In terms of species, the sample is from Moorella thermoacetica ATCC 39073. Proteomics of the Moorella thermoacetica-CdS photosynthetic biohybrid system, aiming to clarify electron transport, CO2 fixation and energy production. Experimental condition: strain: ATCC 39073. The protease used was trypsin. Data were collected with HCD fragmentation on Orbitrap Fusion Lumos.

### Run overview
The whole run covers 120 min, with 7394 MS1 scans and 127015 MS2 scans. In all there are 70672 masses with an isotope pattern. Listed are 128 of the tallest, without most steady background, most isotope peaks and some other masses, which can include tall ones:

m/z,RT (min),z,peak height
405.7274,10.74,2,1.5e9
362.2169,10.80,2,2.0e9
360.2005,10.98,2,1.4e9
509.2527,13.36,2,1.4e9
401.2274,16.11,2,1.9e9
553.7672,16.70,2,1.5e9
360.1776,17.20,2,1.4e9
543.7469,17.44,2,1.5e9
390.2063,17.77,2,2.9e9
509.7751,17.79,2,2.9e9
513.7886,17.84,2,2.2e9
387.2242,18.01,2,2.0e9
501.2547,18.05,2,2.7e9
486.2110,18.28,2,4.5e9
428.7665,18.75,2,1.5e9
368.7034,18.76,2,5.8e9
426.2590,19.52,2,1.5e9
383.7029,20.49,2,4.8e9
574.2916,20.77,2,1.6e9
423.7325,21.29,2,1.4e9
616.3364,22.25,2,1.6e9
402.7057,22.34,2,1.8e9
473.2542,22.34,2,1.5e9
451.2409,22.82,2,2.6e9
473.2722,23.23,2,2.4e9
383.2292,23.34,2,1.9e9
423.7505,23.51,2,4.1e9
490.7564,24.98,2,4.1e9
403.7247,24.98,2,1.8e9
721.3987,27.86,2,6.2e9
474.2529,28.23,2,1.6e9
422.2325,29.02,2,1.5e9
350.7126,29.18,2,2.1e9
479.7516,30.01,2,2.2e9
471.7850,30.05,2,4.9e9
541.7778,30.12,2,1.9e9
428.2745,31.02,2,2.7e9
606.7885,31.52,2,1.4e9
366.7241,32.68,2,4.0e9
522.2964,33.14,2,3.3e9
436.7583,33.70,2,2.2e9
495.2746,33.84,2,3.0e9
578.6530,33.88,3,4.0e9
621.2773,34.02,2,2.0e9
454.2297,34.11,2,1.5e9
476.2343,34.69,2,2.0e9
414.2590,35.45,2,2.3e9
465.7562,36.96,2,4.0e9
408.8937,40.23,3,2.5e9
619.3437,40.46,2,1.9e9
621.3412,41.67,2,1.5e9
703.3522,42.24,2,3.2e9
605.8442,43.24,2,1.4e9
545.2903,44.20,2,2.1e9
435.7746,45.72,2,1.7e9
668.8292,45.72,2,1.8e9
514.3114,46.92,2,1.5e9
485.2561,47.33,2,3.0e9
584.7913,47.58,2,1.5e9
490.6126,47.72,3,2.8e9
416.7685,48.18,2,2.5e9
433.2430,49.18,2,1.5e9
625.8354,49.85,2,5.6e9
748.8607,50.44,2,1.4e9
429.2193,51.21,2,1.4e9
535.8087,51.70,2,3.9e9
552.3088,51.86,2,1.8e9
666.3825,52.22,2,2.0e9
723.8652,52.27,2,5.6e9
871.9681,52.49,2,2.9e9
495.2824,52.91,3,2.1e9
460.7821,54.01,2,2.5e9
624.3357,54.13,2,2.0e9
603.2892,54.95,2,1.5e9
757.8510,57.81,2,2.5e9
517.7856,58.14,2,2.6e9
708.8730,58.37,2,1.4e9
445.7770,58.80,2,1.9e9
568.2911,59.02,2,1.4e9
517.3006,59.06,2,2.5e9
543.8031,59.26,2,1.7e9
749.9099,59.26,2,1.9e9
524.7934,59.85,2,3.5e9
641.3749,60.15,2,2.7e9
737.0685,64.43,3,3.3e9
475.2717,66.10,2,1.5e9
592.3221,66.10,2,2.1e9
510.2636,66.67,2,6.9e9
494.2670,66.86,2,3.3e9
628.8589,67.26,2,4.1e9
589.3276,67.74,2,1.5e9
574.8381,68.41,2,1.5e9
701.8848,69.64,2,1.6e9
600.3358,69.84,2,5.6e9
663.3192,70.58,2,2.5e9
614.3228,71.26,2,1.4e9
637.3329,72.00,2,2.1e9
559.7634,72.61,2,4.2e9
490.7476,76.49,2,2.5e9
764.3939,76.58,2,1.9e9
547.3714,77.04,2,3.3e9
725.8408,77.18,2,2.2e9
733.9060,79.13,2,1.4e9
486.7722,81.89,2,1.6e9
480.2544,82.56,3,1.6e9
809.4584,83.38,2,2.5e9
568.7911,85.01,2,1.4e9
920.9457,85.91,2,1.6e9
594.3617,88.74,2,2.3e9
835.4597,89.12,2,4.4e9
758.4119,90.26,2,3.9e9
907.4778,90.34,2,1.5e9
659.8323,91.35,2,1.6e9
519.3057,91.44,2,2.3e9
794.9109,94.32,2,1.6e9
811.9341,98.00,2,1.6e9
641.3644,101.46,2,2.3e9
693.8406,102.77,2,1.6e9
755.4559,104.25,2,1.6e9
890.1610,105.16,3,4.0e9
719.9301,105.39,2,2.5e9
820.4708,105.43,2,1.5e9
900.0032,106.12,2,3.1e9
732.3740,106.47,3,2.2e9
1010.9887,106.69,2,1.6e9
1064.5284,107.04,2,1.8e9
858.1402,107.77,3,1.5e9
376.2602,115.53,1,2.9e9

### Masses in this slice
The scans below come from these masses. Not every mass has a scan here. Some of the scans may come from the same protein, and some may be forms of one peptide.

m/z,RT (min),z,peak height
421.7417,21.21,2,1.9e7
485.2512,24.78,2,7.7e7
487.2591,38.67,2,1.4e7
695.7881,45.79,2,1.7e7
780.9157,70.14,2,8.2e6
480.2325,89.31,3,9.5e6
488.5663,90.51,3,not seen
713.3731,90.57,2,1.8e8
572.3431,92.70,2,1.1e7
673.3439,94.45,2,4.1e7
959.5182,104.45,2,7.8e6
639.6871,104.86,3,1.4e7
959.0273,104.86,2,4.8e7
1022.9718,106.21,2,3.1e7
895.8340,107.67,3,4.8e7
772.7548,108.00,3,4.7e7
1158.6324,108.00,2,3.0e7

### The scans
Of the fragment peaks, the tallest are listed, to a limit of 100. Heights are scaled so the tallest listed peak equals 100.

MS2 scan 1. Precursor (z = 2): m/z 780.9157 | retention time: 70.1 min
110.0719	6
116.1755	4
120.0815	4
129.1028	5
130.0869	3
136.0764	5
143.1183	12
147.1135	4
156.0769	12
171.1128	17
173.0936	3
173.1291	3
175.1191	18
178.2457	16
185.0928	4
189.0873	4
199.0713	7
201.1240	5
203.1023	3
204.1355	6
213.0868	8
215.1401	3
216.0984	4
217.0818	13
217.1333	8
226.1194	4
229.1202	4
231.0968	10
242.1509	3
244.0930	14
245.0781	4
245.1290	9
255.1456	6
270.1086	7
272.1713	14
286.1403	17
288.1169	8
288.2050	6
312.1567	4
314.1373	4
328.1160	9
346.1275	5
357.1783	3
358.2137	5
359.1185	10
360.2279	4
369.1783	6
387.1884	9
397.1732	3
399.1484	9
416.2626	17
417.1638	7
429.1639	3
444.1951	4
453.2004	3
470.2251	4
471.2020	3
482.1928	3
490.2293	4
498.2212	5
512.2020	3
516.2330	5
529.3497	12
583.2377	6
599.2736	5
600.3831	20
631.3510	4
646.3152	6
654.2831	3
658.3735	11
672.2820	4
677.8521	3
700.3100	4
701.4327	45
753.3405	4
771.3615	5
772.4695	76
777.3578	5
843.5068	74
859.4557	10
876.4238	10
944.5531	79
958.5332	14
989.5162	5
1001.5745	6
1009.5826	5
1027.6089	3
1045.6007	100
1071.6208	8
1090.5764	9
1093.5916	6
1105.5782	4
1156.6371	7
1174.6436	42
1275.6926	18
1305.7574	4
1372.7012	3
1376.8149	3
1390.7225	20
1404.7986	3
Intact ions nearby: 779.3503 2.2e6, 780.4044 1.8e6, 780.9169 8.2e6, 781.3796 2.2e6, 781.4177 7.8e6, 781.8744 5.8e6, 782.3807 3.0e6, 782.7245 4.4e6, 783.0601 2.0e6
Candidate: VADTETTAATALGALR [0.99]
Annotation: 1045.6007 is y11, 944.5531 is y10, 772.4695 is y8, 843.5068 is y9, 701.4327 is y7, 1174.6436 is y12, 1390.7225 is y14, 600.3831 is y6, 175.1191 is y1, 1275.6926 is y13, 171.1128 is b2, 416.2626 is y4, 286.1403 is b3, 217.0818 is int(DT), 143.1183 is a2, 529.3497 is y5, 231.0968 is int(TE), 387.1884 is b4, 328.1160 is int(DTE-H2O), 213.0868 is int(TE-H2O), 417.1638 is int(ADTE), 1156.6371 is y12-H2O, 199.0713 is int(DT-H2O), 288.2050 is y2, 369.1783 is b4-H2O, 498.2212 is b5-H2O, 346.1275 is int(DTE), 599.2736 is b6-H2O, 771.3615 is b8-H2O, 516.2330 is b5, 189.0873 is int(DT-CO), 185.0928 is int(TT-H2O), 700.3100 is b7-H2O, 173.0936 is int(TA), 1372.7012 is y14-H2O, 203.1023 is int(TT), 242.1509 is int(ALG)

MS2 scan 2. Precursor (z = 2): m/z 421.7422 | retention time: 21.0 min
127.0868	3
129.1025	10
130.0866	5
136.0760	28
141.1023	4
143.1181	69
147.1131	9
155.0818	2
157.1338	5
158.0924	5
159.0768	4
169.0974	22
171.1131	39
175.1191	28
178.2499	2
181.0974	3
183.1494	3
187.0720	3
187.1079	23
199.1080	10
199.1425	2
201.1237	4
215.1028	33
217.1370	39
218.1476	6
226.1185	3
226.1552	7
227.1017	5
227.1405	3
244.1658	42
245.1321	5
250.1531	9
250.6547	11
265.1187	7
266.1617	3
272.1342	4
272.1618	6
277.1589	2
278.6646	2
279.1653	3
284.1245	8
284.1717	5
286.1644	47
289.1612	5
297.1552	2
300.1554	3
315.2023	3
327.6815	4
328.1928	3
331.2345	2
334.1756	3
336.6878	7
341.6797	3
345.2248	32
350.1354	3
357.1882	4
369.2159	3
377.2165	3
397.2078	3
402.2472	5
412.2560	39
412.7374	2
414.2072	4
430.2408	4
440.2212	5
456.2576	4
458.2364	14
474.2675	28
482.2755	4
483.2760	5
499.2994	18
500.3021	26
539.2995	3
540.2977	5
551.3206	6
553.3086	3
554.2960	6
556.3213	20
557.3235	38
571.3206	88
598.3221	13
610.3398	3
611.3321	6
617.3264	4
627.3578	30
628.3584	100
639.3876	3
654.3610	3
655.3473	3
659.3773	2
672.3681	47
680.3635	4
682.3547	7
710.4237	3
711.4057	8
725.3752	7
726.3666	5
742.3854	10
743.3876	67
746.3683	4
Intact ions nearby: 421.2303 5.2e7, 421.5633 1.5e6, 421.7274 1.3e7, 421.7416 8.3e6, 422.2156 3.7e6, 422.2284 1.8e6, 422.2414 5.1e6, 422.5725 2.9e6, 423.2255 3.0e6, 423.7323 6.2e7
Candidate: AVTPEGIR [0.98]
Annotation: 571.3206 is y5, 143.1181 is a2, 286.1644 is y5^2, 672.3681 is y6, 244.1658 is a3, 171.1131 is b2, 345.2248 is y3, 474.2675 is y4, 175.1191 is y1, 284.1245 is int(PEG), 336.6878 is y6^2, 554.2960 is y5-NH3, 272.1618 is b3, 158.0924 is y1-NH3, 327.6815 is y6-H2O^2, 456.2576 is y4-H2O, 655.3473 is y6-NH3, 397.2078 is int(PEGI), 300.1554 is int(EGI), 377.2165 is y7-H2O^2, 369.2159 is b4, 553.3086 is y5-H2O, 654.3610 is y6-H2O, 412.7374 is parent-H2O^2, 277.1589 is y5-H2O^2

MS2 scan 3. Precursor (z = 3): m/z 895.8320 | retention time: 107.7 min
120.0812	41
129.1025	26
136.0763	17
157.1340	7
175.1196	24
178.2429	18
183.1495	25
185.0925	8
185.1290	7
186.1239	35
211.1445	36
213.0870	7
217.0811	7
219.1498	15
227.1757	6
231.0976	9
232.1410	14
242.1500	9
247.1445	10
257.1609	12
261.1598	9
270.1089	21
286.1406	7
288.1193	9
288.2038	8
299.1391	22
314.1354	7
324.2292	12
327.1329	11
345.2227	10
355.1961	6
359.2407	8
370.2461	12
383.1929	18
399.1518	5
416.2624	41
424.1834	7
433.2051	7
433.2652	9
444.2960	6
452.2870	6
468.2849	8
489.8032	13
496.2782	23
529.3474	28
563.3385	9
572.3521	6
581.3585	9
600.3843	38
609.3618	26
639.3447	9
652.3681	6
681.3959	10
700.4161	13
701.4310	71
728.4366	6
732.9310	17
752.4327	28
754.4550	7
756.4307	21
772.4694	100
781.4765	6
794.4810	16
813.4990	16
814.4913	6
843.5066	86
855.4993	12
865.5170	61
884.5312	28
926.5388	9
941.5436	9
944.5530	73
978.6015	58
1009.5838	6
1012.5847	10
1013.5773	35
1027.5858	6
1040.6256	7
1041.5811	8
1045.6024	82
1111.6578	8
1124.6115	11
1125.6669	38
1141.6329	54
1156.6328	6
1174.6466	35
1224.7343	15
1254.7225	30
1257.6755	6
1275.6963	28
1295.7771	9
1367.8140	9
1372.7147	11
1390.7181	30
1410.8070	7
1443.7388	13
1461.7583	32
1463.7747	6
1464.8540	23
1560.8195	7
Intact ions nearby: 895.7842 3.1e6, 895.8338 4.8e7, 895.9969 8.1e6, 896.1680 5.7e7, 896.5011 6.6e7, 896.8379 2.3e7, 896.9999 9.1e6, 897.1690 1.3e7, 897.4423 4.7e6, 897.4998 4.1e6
Compared with scan 1, the neutral mass is about 1124.66 Da heavier. Shared peaks include scan 1's y7, y8, y9, y10, y11, y12, y13 and y14. Shifted by that mass: that scan's b2 to 1295.7771 (b13 here), b3 to 1410.8070 (b14 here).
Candidate: LAGKPGDLLLFVADTETTAATALGALR [0.99]
Annotation: 772.4694 is y8, 843.5066 is y9, 1045.6024 is y11, 944.5530 is y10, 701.4310 is y7, 865.5170 is b9, 978.6015 is b10, 120.0812 is imm(F), 416.2624 is y4, 600.3843 is y6, 1125.6669 is b11, 1174.6466 is y12, 186.1239 is int(GK), 1461.7583 is y15, 1390.7181 is y14, 529.3474 is y5, 752.4327 is b8, 1275.6963 is y13, 609.3618 is int(PGDLLL), 175.1196 is y1, 496.2782 is int(PGDLL), 270.1089 is int(PGD), 756.4307 is b15^2, 383.1929 is int(PGDL), 1224.7343 is b12, 219.1498 is int(FV-CO), 489.8032 is b10^2, 1443.7388 is y15-H2O, 370.2461 is b4, 257.1609 is int(AGK), 1372.7147 is y14-H2O, 247.1445 is int(FV), 433.2652 is b9^2, 639.3447 is b7, 242.1500 is b3, 926.5388 is y10-H2O, 288.1193 is int(ADT), 261.1598 is int(LF), 563.3385 is b11^2, 1295.7771 is b13, 231.0976 is int(TE), 359.2407 is y3, 288.2038 is y2, 754.4550 is y8-H2O, 185.1290 is b2, 1410.8070 is b14, 1560.8195 is y16, 213.0870 is int(TE-H2O), 286.1406 is int(GDL), 217.0811 is int(DT), 157.1340 is a2, 1156.6328 is y12-H2O, 227.1757 is int(LL), 1257.6755 is y13-H2O, 1027.5858 is y11-H2O

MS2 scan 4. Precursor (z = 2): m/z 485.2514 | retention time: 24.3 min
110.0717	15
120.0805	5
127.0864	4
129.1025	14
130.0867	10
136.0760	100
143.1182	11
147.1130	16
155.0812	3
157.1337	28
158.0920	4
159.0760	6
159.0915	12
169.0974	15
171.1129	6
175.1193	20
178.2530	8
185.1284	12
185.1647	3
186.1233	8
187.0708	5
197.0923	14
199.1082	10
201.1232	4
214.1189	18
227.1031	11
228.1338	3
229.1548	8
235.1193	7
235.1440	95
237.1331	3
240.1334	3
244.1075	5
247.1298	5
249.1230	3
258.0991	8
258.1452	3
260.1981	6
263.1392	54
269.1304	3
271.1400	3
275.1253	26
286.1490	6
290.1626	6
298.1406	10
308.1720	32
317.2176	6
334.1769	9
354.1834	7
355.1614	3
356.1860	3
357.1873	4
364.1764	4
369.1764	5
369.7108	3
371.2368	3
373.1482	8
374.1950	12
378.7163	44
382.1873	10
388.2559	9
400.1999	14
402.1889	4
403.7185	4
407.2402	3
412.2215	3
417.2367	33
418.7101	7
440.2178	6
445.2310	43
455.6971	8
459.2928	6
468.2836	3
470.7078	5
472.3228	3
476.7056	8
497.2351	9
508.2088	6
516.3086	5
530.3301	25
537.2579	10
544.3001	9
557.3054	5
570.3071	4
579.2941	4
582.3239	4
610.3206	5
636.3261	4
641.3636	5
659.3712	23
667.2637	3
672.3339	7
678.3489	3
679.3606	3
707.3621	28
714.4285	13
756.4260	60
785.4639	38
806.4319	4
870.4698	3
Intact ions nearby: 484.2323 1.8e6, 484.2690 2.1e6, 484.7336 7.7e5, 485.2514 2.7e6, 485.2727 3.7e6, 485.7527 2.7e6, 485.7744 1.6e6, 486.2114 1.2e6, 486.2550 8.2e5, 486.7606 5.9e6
Candidate: YVAVHHPF [0.60]
Annotation: 136.0760 is imm(Y), 235.1440 is a2, 263.1392 is b2, 445.2310 is int(AVHH), 308.1720 is int(AVH), 707.3621 is b6, 110.0717 is imm(H), 400.1999 is y3, 374.1950 is int(VHH), 382.1873 is y3-H2O, 537.2579 is y4, 334.1769 is b3, 354.1834 is b6^2, 120.0805 is imm(F), 636.3261 is y5, 403.7185 is y7^2, 806.4319 is y7, 570.3071 is b5, 407.2402 is int(VAVH), 269.1304 is y4^2

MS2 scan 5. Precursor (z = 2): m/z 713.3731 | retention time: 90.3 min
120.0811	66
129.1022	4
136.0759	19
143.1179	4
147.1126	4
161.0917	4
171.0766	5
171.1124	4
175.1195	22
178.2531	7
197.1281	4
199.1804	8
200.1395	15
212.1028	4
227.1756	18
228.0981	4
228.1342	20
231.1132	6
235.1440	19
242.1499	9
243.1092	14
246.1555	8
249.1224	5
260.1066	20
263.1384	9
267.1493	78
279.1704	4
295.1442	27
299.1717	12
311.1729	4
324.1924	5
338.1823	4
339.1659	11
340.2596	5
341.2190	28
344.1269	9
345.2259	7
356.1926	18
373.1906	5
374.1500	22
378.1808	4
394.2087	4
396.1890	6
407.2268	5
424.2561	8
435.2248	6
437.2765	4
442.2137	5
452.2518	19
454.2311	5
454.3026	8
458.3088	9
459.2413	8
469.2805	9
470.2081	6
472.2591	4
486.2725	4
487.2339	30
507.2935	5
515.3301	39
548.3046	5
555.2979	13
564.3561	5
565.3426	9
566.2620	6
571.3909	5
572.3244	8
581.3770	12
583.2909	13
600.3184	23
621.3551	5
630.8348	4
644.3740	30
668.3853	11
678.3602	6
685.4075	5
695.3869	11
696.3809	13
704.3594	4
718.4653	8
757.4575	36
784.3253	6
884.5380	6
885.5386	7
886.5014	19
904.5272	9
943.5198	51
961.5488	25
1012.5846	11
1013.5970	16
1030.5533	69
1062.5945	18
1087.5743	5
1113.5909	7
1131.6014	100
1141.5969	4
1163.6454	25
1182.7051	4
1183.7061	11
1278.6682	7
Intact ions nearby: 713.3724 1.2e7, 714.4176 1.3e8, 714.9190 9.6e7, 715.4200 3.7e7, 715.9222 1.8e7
Candidate: FFTSGELEGLVAR [0.99]
Annotation: 1131.6014 is y11, 267.1493 is a2, 1030.5533 is y10, 120.0811 is imm(F), 943.5198 is y9, 515.3301 is y5, 757.4575 is y7, 644.3740 is y6, 341.2190 is int(GLVA), 295.1442 is b2, 175.1195 is y1, 886.5014 is y8, 458.3088 is y4, 246.1555 is y2, 345.2259 is y3, 1113.5909 is y11-H2O, 1278.6682 is y12, 396.1890 is b3, 231.1132 is int(FT-H2O), 249.1224 is int(FT), 378.1808 is b3-H2O, 472.2591 is y9^2, 171.1124 is int(GL), 143.1179 is int(GL-CO), 630.8348 is y12-H2O^2
Further peaks fit a co-eluting peptide: IQGIGAGFVPPVLR, charge 2, m/z 712.43; its peaks: 242.1499 is b2, 299.1717 is b3, 469.2805 is b5, 581.3770 is y5, 884.5380 is y8, 1182.7051 is y12

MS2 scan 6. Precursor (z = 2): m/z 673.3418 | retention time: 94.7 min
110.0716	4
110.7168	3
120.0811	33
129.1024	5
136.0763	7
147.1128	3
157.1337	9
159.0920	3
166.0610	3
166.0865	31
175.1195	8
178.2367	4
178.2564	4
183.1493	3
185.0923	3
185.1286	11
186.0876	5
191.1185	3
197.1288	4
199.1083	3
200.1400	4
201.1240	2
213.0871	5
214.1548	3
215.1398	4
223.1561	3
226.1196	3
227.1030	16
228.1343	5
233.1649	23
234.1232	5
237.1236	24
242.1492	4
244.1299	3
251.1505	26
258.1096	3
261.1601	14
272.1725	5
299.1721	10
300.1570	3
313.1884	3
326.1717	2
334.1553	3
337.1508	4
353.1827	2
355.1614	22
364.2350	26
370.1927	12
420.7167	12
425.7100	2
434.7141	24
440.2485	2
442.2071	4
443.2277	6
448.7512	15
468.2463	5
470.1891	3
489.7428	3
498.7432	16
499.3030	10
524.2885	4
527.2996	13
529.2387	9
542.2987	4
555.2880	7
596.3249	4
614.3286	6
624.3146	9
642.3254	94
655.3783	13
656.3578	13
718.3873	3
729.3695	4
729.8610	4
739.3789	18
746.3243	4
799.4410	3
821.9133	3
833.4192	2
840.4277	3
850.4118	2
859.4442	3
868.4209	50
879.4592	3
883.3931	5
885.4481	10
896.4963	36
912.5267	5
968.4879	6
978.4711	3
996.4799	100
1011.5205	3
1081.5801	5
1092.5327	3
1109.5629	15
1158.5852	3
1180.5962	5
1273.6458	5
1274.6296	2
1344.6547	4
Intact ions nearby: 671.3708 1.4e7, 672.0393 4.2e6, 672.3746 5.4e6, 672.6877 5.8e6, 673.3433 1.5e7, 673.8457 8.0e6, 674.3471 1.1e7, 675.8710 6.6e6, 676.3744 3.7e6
Candidate: LHLYDPEQLAF [0.99]
Annotation: 996.4799 is b8, 642.3254 is b5, 868.4209 is b7, 120.0811 is imm(F), 166.0865 is y1, 364.2350 is b3, 251.1505 is b2, 237.1236 is y2, 434.7141 is b7^2, 355.1614 is int(PEQ), 739.3789 is b6, 227.1030 is int(PE), 498.7432 is b8^2, 1109.5629 is b9, 527.2996 is b4, 370.1927 is b6^2, 185.1286 is int(LA), 499.3030 is a4, 529.2387 is int(HLYD), 624.3146 is b5-H2O, 157.1337 is int(LA-CO), 555.2880 is b9^2, 136.0763 is imm(Y), 968.4879 is a8, 614.3286 is a5, 468.2463 is int(PEQL), 1180.5962 is b10, 213.0871 is int(DP), 242.1492 is int(QL), 337.1508 is int(PEQ-H2O), 110.0716 is imm(H), 199.1083 is int(PE-CO), 214.1548 is int(QL-CO), 470.1891 is int(DPEQ), 840.4277 is a7, 978.4711 is b8-H2O, 313.1884 is int(QLA), 223.1561 is a2, 185.0923 is int(DP-CO), 489.7428 is b8-H2O^2, 258.1096 is int(EQ), 1092.5327 is b9-NH3, 425.7100 is b7-H2O^2, 850.4118 is b7-H2O

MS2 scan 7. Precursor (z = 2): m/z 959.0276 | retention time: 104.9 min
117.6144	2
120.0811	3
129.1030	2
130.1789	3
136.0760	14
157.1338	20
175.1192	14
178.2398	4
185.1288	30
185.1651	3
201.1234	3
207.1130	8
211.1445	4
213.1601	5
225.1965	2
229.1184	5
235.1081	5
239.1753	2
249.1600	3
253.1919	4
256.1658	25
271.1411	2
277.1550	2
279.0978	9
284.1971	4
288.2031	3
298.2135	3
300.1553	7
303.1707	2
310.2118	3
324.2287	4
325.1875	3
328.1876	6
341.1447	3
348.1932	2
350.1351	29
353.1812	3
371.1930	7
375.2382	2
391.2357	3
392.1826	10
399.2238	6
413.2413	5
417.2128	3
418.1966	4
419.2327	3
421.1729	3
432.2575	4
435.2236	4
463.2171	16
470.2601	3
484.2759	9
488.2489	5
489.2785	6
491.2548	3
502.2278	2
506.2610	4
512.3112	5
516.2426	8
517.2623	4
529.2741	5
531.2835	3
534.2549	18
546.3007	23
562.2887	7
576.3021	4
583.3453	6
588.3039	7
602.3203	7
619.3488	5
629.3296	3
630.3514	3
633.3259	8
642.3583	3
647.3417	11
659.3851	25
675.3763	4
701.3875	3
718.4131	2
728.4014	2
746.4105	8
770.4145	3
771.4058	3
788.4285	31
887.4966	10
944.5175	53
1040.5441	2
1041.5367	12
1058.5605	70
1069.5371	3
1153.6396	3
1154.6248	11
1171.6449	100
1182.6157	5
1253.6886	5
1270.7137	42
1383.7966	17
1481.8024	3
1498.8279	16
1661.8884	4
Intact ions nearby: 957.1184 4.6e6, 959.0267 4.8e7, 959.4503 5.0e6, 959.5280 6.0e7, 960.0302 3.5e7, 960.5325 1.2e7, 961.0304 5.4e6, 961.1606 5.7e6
Candidate: ALAYDLVLNGVELGGGSIR [0.99]
Annotation: 1171.6449 is y12, 1058.5605 is y11, 944.5175 is y10, 1270.7137 is y13, 788.4285 is y8, 185.1288 is b2, 350.1351 is int(AYD), 659.3851 is y7, 256.1658 is b3, 546.3007 is y6, 157.1338 is a2, 534.2549 is b5, 1383.7966 is y14, 463.2171 is int(LAYD), 1498.8279 is y15, 175.1192 is y1, 136.0760 is imm(Y), 1041.5367 is y11-NH3, 647.3417 is b6, 1154.6248 is y12-NH3, 887.4966 is y9, 392.1826 is int(YDL), 279.0978 is int(YD), 516.2426 is b5-H2O, 746.4105 is b7, 207.1130 is int(AY-CO), 300.1553 is int(ELG), 328.1876 is int(DLV), 399.2238 is int(GVEL), 489.2785 is y5, 235.1081 is int(AY), 229.1184 is int(DL), 1253.6886 is y13-NH3, 619.3488 is a6, 529.2741 is y6-NH3, 213.1601 is int(LV), 506.2610 is a5, 1661.8884 is y16, 432.2575 is y4, 1153.6396 is y12-H2O, 629.3296 is b6-H2O, 201.1234 is int(SI), 391.2357 is a4, 1481.8024 is y15-NH3, 185.1651 is int(LV-CO), 491.2548 is int(YDLV), 642.3583 is y7-NH3, 771.4058 is y8-NH3, 419.2327 is b4, 288.2031 is y2, 770.4145 is y8-H2O, 348.1932 is int(LAY), 375.2382 is y3, 728.4014 is b7-H2O, 271.1411 is int(NGV), 1040.5441 is y11-H2O, 718.4131 is a7

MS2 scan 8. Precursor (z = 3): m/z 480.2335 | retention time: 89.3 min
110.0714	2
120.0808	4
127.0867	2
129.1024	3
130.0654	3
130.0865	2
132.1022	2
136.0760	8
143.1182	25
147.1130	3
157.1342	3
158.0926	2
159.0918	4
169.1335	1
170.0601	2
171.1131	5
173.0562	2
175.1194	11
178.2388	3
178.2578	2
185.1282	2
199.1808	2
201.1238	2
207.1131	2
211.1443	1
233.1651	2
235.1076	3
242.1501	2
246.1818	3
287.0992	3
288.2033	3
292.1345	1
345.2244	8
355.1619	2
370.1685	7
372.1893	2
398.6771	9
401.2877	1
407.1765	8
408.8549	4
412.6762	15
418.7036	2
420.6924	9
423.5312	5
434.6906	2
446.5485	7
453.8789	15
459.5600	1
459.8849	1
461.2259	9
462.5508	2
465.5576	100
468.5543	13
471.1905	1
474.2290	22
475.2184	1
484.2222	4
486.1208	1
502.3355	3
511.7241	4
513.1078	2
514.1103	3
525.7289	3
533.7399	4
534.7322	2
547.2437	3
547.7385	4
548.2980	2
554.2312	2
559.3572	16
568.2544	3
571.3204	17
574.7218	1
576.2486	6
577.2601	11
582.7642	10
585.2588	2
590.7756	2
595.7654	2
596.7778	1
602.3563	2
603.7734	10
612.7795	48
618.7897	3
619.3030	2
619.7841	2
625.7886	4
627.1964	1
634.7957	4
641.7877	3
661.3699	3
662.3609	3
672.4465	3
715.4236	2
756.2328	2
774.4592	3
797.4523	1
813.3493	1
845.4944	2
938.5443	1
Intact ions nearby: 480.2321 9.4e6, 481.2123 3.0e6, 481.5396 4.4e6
Candidate: none found

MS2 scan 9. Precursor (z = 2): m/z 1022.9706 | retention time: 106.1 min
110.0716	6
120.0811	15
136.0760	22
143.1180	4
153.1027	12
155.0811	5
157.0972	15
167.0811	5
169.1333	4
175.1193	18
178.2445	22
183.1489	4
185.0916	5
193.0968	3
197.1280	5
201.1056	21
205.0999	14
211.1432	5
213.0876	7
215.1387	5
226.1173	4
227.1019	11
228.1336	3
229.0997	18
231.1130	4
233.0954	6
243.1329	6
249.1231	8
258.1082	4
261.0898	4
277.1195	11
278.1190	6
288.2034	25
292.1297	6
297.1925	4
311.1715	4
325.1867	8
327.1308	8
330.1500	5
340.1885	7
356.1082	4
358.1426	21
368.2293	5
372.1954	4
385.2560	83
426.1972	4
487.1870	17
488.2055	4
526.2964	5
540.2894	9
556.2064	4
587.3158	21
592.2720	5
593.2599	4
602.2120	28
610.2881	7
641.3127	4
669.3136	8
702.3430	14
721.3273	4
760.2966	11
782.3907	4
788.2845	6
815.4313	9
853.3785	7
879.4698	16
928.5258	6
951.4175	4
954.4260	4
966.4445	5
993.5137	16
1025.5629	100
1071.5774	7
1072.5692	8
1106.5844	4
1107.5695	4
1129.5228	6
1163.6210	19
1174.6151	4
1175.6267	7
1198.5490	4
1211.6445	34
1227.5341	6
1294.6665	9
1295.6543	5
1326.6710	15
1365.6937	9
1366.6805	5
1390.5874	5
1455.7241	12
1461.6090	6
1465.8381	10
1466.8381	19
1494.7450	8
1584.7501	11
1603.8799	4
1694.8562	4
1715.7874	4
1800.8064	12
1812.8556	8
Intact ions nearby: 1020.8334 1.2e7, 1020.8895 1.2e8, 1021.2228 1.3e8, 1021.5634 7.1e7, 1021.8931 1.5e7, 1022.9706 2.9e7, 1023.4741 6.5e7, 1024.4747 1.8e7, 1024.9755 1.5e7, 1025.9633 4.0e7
Candidate: TMPMEEDWPLLDSDPLR [0.99]
Annotation: 1025.5629 is y9, 385.2560 is y3, 1211.6445 is y10, 602.2120 is int(PMEED), 288.2034 is y2, 587.3158 is y5, 358.1426 is int(PME), 175.1193 is y1, 487.1870 is int(PMEE), 1326.6710 is y11, 702.3430 is y6, 205.0999 is a2, 1455.7241 is y12, 1584.7501 is y13, 815.4313 is y7, 1812.8556 is y15, 233.0954 is b2, 368.2293 is y3-NH3, 330.1500 is b3, 1715.7874 is y14, 641.3127 is int(PLLDSD)

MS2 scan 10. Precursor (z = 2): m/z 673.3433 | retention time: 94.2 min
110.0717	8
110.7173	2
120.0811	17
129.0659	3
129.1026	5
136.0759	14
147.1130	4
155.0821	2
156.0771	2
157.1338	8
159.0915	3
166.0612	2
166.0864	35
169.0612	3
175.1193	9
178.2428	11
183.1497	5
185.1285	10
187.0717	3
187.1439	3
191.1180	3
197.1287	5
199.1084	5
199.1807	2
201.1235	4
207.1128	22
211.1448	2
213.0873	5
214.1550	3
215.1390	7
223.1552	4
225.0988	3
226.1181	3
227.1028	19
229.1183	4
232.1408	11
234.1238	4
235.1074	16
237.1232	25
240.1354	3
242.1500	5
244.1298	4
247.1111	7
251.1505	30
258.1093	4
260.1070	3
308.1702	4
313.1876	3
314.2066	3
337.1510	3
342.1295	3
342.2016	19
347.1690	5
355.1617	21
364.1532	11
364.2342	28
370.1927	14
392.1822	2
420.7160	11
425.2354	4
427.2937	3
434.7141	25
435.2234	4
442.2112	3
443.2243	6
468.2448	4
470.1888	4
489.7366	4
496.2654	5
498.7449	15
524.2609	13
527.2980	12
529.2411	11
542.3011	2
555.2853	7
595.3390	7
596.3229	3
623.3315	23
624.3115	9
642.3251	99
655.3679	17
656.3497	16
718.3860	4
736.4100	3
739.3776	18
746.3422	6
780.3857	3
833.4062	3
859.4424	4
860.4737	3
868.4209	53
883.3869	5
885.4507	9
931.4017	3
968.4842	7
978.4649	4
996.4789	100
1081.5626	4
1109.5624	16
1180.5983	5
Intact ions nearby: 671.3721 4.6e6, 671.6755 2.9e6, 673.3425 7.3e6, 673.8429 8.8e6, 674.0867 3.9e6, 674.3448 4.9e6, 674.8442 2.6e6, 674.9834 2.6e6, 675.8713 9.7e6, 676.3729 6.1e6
Same precursor as scan 6 and at about the same time. Shared peaks include that scan's b7^2, b8, b8^2, b9, b9^2, b10, y1 and y2.
Candidate: LHLYDPEQLAF [0.99]
Annotation: 996.4789 is b8, 642.3251 is b5, 868.4209 is b7, 166.0864 is y1, 251.1505 is b2, 364.2342 is b3, 237.1232 is y2, 434.7141 is b7^2, 355.1617 is int(PEQ), 227.1028 is int(PE), 739.3776 is b6, 120.0811 is imm(F), 1109.5624 is b9, 498.7449 is b8^2, 136.0759 is imm(Y), 370.1927 is b6^2, 527.2980 is b4, 529.2411 is int(HLYD), 185.1285 is int(LA), 624.3115 is b5-H2O, 157.1338 is int(LA-CO), 110.0717 is imm(H), 968.4842 is a8, 555.2853 is b9^2, 1180.5983 is b10, 213.0873 is int(DP), 242.1500 is int(QL), 199.1084 is int(PE-CO), 1081.5626 is a9, 223.1552 is a2, 489.7366 is b8-H2O^2, 470.1888 is int(DPEQ), 468.2448 is int(PEQL), 258.1093 is int(EQ), 978.4649 is b8-H2O, 214.1550 is int(QL-CO), 337.1510 is int(PEQ-H2O), 313.1876 is int(QLA), 342.1295 is int(DPE), 392.1822 is int(LYD)

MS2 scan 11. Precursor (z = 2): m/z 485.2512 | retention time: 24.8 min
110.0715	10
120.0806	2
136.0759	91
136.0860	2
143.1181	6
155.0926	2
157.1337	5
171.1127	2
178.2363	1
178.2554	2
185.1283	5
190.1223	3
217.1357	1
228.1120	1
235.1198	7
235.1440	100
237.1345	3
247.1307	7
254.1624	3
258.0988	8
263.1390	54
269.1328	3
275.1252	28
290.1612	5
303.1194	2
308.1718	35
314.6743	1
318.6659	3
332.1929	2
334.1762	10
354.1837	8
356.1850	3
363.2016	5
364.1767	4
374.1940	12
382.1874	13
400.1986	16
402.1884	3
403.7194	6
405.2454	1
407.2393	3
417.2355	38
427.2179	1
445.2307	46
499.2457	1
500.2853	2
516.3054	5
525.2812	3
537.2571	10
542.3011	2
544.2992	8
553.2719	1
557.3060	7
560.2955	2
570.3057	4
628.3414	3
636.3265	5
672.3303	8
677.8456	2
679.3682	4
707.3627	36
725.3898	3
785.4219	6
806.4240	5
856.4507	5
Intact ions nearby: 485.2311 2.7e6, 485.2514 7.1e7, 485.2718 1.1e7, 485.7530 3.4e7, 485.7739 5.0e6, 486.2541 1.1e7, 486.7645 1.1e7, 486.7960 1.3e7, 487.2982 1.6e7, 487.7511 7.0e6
Candidate: YVAVHHPF [0.98]
Annotation: 235.1440 is a2, 136.0759 is imm(Y), 263.1390 is b2, 445.2307 is int(AVHH), 707.3627 is b6, 308.1718 is int(AVH), 275.1252 is int(HH), 400.1986 is y3, 382.1874 is y3-H2O, 374.1940 is int(VHH), 334.1762 is b3, 537.2571 is y4, 110.0715 is imm(H), 354.1837 is b6^2, 235.1198 is int(HP), 247.1307 is int(HH-CO), 403.7194 is y7^2, 143.1181 is int(VA-CO), 636.3265 is y5, 806.4240 is y7, 570.3057 is b5, 679.3682 is a6, 237.1345 is int(VH), 269.1328 is y4^2, 407.2393 is int(VAVH), 318.6659 is y5^2, 171.1127 is int(VA), 120.0806 is imm(F)

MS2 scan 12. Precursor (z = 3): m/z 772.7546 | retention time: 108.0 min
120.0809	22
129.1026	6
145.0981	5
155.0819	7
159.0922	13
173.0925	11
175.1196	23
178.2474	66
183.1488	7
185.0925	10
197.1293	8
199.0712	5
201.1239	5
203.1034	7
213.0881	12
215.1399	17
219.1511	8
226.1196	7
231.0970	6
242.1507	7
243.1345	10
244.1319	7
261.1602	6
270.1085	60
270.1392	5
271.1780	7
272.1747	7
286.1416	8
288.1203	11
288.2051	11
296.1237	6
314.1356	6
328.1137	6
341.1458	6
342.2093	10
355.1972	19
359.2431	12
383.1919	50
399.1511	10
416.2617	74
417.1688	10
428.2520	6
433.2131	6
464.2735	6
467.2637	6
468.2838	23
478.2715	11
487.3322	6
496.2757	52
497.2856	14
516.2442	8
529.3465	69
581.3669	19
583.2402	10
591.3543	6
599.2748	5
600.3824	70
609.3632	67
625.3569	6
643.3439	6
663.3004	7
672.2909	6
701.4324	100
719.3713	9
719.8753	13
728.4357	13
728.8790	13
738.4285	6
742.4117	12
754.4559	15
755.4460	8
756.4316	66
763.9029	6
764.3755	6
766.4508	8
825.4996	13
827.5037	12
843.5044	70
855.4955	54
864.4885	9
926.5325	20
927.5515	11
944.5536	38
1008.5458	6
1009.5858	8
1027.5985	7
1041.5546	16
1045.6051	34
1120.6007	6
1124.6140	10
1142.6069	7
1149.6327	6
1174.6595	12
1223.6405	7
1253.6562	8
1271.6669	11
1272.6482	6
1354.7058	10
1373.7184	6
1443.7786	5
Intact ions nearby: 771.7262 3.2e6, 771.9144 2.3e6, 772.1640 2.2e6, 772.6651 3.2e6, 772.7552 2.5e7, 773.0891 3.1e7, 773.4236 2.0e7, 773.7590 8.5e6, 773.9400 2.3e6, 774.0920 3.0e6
Relative to scan 3, the neutral mass is about 369.23 Da lighter. Recurring here: scan 3's y4, y5, y6, y7, y9, y10, y11 and y12. Shifted by that mass: that scan's b7 to 270.1085 (b3 here), b8 to 383.1919 (b4 here), b9 to 496.2757 (b5 here), b10 to 609.3632 (b6 here), b11 to 756.4316 (b7 here).
Candidate: PGDLLLFVADTETTAATALGALR [0.99]
Annotation: 701.4324 is y7, 416.2617 is y4, 600.3824 is y6, 843.5044 is y9, 529.3465 is y5, 609.3632 is b6, 756.4316 is b7, 270.1085 is b3, 855.4955 is b8, 496.2757 is b5, 383.1919 is b4, 944.5536 is y10, 1045.6051 is y11, 468.2838 is a5, 175.1196 is y1, 120.0809 is imm(F), 926.5325 is b9, 355.1972 is a4, 581.3669 is a6, 1041.5546 is b10, 754.4559 is y8-H2O, 825.4996 is y9-H2O, 728.4357 is a7, 213.0881 is int(TE-H2O), 1174.6595 is y12, 359.2431 is y3, 827.5037 is a8, 173.0925 is int(TA), 478.2715 is b5-H2O, 288.1203 is int(ADT), 288.2051 is y2, 1271.6669 is b12, 185.0925 is int(TT-H2O), 342.2093 is y3-NH3, 1354.7058 is b13-H2O, 1124.6140 is b11-H2O, 755.4460 is y8-NH3, 286.1416 is int(GDL), 1253.6562 is b12-H2O, 1142.6069 is b11, 155.0819 is b2, 242.1507 is int(ALG), 203.1034 is int(TT), 271.1780 is y2-NH3, 244.1319 is int(TAA), 1027.5985 is y11-H2O, 226.1196 is int(TAA-H2O), 464.2735 is y10-NH3^2, 487.3322 is int(LLLF), 231.0970 is int(TE), 591.3543 is b6-H2O, 738.4285 is b7-H2O, 261.1602 is int(LF), 145.0981 is int(TA-CO)

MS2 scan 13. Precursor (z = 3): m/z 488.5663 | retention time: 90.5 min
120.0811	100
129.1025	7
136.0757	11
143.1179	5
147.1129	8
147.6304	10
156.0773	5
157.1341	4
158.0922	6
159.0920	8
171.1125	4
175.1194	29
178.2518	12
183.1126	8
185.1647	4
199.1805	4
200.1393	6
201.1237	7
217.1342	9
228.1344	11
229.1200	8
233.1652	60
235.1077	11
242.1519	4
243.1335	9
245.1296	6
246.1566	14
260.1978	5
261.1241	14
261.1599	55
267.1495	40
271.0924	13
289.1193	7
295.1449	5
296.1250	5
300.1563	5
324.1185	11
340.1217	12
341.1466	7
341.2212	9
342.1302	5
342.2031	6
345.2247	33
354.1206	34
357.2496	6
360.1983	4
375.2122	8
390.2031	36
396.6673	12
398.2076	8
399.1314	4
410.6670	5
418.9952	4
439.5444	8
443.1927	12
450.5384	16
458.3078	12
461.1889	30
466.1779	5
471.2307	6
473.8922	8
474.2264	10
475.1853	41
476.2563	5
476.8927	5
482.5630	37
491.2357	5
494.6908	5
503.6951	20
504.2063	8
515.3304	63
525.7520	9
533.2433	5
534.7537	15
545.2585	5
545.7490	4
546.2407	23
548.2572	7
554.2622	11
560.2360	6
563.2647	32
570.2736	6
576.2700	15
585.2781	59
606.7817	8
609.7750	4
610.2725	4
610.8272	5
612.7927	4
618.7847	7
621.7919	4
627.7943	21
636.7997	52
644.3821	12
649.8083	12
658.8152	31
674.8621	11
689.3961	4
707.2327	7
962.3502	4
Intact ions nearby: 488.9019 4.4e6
Relative to scan 5, the neutral mass is about 37.95 Da heavier. Shared peaks include scan 5's b2, y1, y2, y3, y4 and y5. Moved by the same mass, divided by the ion's charge: that scan's y9^2 to 491.2357.
Candidate: FFTSGELEGLVAR and a calcium ion in place of two protons (+37.947 Da), position not fixed by the fragments [0.90]
Annotation: 120.0811 is imm(F), 515.3304 is y5, 585.2781 is y11^2, 267.1495 is a2, 482.5630 is parent-H2O^3, 345.2247 is y3, 658.8152 is y12^2, 175.1194 is y1, 576.2700 is y11-H2O^2, 534.7537 is y10^2, 246.1566 is y2, 458.3078 is y4, 649.8083 is y12-H2O^2, 341.2212 is int(GLVA), 525.7520 is y10-H2O^2, 439.5444 is y12^3, 707.2327 is b6, 158.0922 is y1-NH3, 295.1449 is b2, 491.2357 is y9^2, 300.1563 is int(LEG)

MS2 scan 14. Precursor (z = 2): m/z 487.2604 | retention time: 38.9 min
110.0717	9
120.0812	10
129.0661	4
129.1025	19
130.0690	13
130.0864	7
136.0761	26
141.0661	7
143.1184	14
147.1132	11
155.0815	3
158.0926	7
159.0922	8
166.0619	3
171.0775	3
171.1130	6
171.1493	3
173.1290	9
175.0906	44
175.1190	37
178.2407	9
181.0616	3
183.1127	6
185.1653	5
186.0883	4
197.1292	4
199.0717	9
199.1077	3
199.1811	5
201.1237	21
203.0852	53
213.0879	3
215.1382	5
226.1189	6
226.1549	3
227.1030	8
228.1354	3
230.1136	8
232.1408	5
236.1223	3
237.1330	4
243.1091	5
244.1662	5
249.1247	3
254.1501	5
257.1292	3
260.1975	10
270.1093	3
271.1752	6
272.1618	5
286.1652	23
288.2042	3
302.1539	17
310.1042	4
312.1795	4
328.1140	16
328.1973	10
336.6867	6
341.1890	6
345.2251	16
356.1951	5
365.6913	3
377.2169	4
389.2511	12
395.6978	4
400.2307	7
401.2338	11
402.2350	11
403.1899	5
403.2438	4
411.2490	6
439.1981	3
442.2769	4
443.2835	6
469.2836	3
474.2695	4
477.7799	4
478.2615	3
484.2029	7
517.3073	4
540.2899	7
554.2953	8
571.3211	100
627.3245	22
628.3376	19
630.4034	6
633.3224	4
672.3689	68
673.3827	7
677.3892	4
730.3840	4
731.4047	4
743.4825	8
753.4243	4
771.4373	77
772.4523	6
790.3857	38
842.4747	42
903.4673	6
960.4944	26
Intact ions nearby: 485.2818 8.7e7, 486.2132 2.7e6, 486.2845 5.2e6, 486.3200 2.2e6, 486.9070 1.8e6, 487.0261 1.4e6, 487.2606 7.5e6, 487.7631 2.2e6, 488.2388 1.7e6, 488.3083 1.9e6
Relative to scan 2, the neutral mass is about 131.04 Da heavier. The peaks in common include scan 2's y1, y3, y4, y5, y5^2, y6 and y6^2. Shifted by that mass: scan 2's b2 to 302.1539 (b3 here).
Candidate: MAVTPEGIR [0.99]
Annotation: 571.3211 is y5, 771.4373 is y7, 672.3689 is y6, 203.0852 is b2, 175.0906 is a2, 842.4747 is y8, 175.1190 is y1, 286.1652 is y5^2, 201.1237 is int(VT), 302.1539 is b3, 345.2251 is y3, 143.1184 is int(AV-CO), 328.1973 is y3-NH3, 173.1290 is int(VT-CO), 227.1030 is int(PE), 554.2953 is y5-NH3, 158.0926 is y1-NH3, 171.1130 is int(AV), 183.1127 is int(VT-H2O), 336.6867 is y6^2, 271.1752 is y2-NH3, 272.1618 is int(AVT), 254.1501 is int(AVT-H2O), 474.2695 is y4, 753.4243 is y7-H2O, 377.2169 is y7-H2O^2, 199.1077 is int(TP), 288.2042 is y2

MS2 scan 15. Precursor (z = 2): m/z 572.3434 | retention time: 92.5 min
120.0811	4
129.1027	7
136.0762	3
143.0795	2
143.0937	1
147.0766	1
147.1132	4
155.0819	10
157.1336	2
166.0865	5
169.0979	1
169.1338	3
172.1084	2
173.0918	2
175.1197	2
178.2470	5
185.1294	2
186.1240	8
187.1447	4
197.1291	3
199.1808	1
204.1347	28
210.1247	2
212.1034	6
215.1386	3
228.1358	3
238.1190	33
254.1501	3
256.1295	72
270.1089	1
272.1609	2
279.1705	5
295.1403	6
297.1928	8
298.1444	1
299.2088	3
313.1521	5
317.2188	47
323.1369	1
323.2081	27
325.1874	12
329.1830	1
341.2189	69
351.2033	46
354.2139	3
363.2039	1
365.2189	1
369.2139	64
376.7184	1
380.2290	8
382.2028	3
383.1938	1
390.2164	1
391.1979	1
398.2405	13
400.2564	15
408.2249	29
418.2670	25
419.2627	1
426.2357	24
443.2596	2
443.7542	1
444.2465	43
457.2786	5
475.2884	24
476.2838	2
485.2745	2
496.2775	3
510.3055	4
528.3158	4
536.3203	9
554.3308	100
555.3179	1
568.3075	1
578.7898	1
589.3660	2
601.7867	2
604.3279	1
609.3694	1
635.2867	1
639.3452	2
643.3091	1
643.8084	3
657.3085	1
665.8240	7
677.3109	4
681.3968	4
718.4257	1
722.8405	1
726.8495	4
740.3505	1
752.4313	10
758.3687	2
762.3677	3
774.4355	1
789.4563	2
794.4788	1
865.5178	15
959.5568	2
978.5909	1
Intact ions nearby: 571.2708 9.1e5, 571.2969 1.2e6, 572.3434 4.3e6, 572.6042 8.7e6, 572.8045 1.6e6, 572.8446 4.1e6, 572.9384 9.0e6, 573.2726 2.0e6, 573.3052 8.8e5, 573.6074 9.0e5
Candidate: LAGKPGDLLLF [0.45]
Annotation: 865.5178 is b9, 752.4313 is b8, 166.0865 is y1, 279.1705 is y2, 120.0811 is imm(F), 254.1501 is b6-NH3^2, 157.1336 is a2, 639.3452 is b7, 959.5568 is y9, 185.1294 is b2, 443.2596 is y8-NH3^2, 376.7184 is b8^2, 978.5909 is b10, 774.4355 is y7

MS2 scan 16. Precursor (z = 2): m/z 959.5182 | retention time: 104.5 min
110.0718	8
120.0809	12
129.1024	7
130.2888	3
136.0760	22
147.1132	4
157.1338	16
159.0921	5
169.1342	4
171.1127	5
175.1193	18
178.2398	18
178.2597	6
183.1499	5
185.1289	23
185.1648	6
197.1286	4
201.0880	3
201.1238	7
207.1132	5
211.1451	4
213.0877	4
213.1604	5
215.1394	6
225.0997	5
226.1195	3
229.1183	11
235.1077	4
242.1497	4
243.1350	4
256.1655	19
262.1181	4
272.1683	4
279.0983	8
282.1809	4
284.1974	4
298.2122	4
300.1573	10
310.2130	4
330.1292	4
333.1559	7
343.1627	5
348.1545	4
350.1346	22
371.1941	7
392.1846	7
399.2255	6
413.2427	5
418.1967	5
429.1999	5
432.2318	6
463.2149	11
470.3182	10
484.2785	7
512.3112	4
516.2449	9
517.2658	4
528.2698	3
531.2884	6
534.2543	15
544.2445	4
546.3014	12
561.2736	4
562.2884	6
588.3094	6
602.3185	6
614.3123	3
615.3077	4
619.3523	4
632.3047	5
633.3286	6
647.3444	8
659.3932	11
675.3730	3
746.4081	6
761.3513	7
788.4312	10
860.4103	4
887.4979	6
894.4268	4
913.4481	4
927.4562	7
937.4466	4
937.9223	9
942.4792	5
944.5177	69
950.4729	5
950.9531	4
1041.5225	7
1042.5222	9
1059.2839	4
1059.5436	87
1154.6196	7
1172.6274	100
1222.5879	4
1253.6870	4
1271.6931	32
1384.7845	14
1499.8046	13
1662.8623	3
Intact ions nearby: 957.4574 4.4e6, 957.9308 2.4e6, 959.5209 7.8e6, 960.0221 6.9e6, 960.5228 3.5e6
Against scan 7, this peptide measures about 0.98 Da heavier. Shared peaks include that scan's b6, b7, y1, y6, y7, y8, y9 and y10. Shifted by that mass: scan 7's y11 to 1059.5436, y12 to 1172.6274, y13 to 1271.6931, y14 to 1384.7845, y15 to 1499.8046.
Candidate: ALAYDLVLN[Deamidated]GVELGGGSIR [0.99]
Annotation: 1172.6274 is y12, 1059.5436 is y11, 944.5177 is y10, 1271.6931 is y13, 185.1289 is b2, 350.1346 is int(AYD), 136.0760 is imm(Y), 256.1655 is b3, 175.1193 is y1, 157.1338 is a2, 534.2543 is b5, 1384.7845 is y14, 1499.8046 is y15, 546.3014 is y6, 659.3932 is y7, 229.1183 is int(DL), 300.1573 is int(ELG), 788.4312 is y8, 1042.5222 is y11-NH3, 516.2449 is b5-H2O, 279.0983 is int(YD), 647.3444 is b6, 1154.6196 is y12-H2O, 392.1846 is int(YDL), 1041.5225 is y11-H2O, 201.1238 is int(SI), 399.2255 is int(GVEL), 887.4979 is y9, 185.1648 is int(LV-CO), 746.4081 is b7, 215.1394 is int(EL-CO), 171.1127 is int(LG), 207.1132 is int(AY-CO), 213.1604 is int(LV), 243.1350 is int(EL), 1253.6870 is y13-H2O, 235.1077 is int(AY), 1662.8623 is y16

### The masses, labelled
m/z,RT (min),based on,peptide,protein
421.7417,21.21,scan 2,AVTPEGIR,aspS
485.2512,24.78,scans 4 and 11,YVAVHHPF,aspS
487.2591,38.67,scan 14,MAVTPEGIR,aspS
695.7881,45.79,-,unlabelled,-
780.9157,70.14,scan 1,VADTETTAATALGALR,aspS
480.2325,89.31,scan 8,unlabelled,-
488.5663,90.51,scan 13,FFTSGELEGLVAR with a calcium ion in place of two protons (+37.947 Da); the site is not settled,aspS
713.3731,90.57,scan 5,FFTSGELEGLVAR,aspS
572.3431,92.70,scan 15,LAGKPGDLLLF (only a guess),"aspS, if the peptide is right"
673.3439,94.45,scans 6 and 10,LHLYDPEQLAF,aspS
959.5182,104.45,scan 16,ALAYDLVLN[Deamidated]GVELGGGSIR,aspS
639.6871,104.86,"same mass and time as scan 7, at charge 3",ALAYDLVLNGVELGGGSIR,aspS
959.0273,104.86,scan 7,ALAYDLVLNGVELGGGSIR,aspS
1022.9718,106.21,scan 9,TMPMEEDWPLLDSDPLR,aspS
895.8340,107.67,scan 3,LAGKPGDLLLFVADTETTAATALGALR,aspS
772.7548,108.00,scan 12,PGDLLLFVADTETTAATALGALR,aspS
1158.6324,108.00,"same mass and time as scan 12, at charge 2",PGDLLLFVADTETTAATALGALR,aspS

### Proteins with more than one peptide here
- Scans 1, 2, 3, 5, 6, 7, 9, 10, 11, 12, 13, 14 and 16: 10 peptides of Aspartate--tRNA(Asp/Asn) ligase (aspS, Q2RHW1). These scans cover residues 364-372, 378-417, 424-434, 452-476 and 479-497 of its 600 residues. Scans 4 and 15 may belong here too.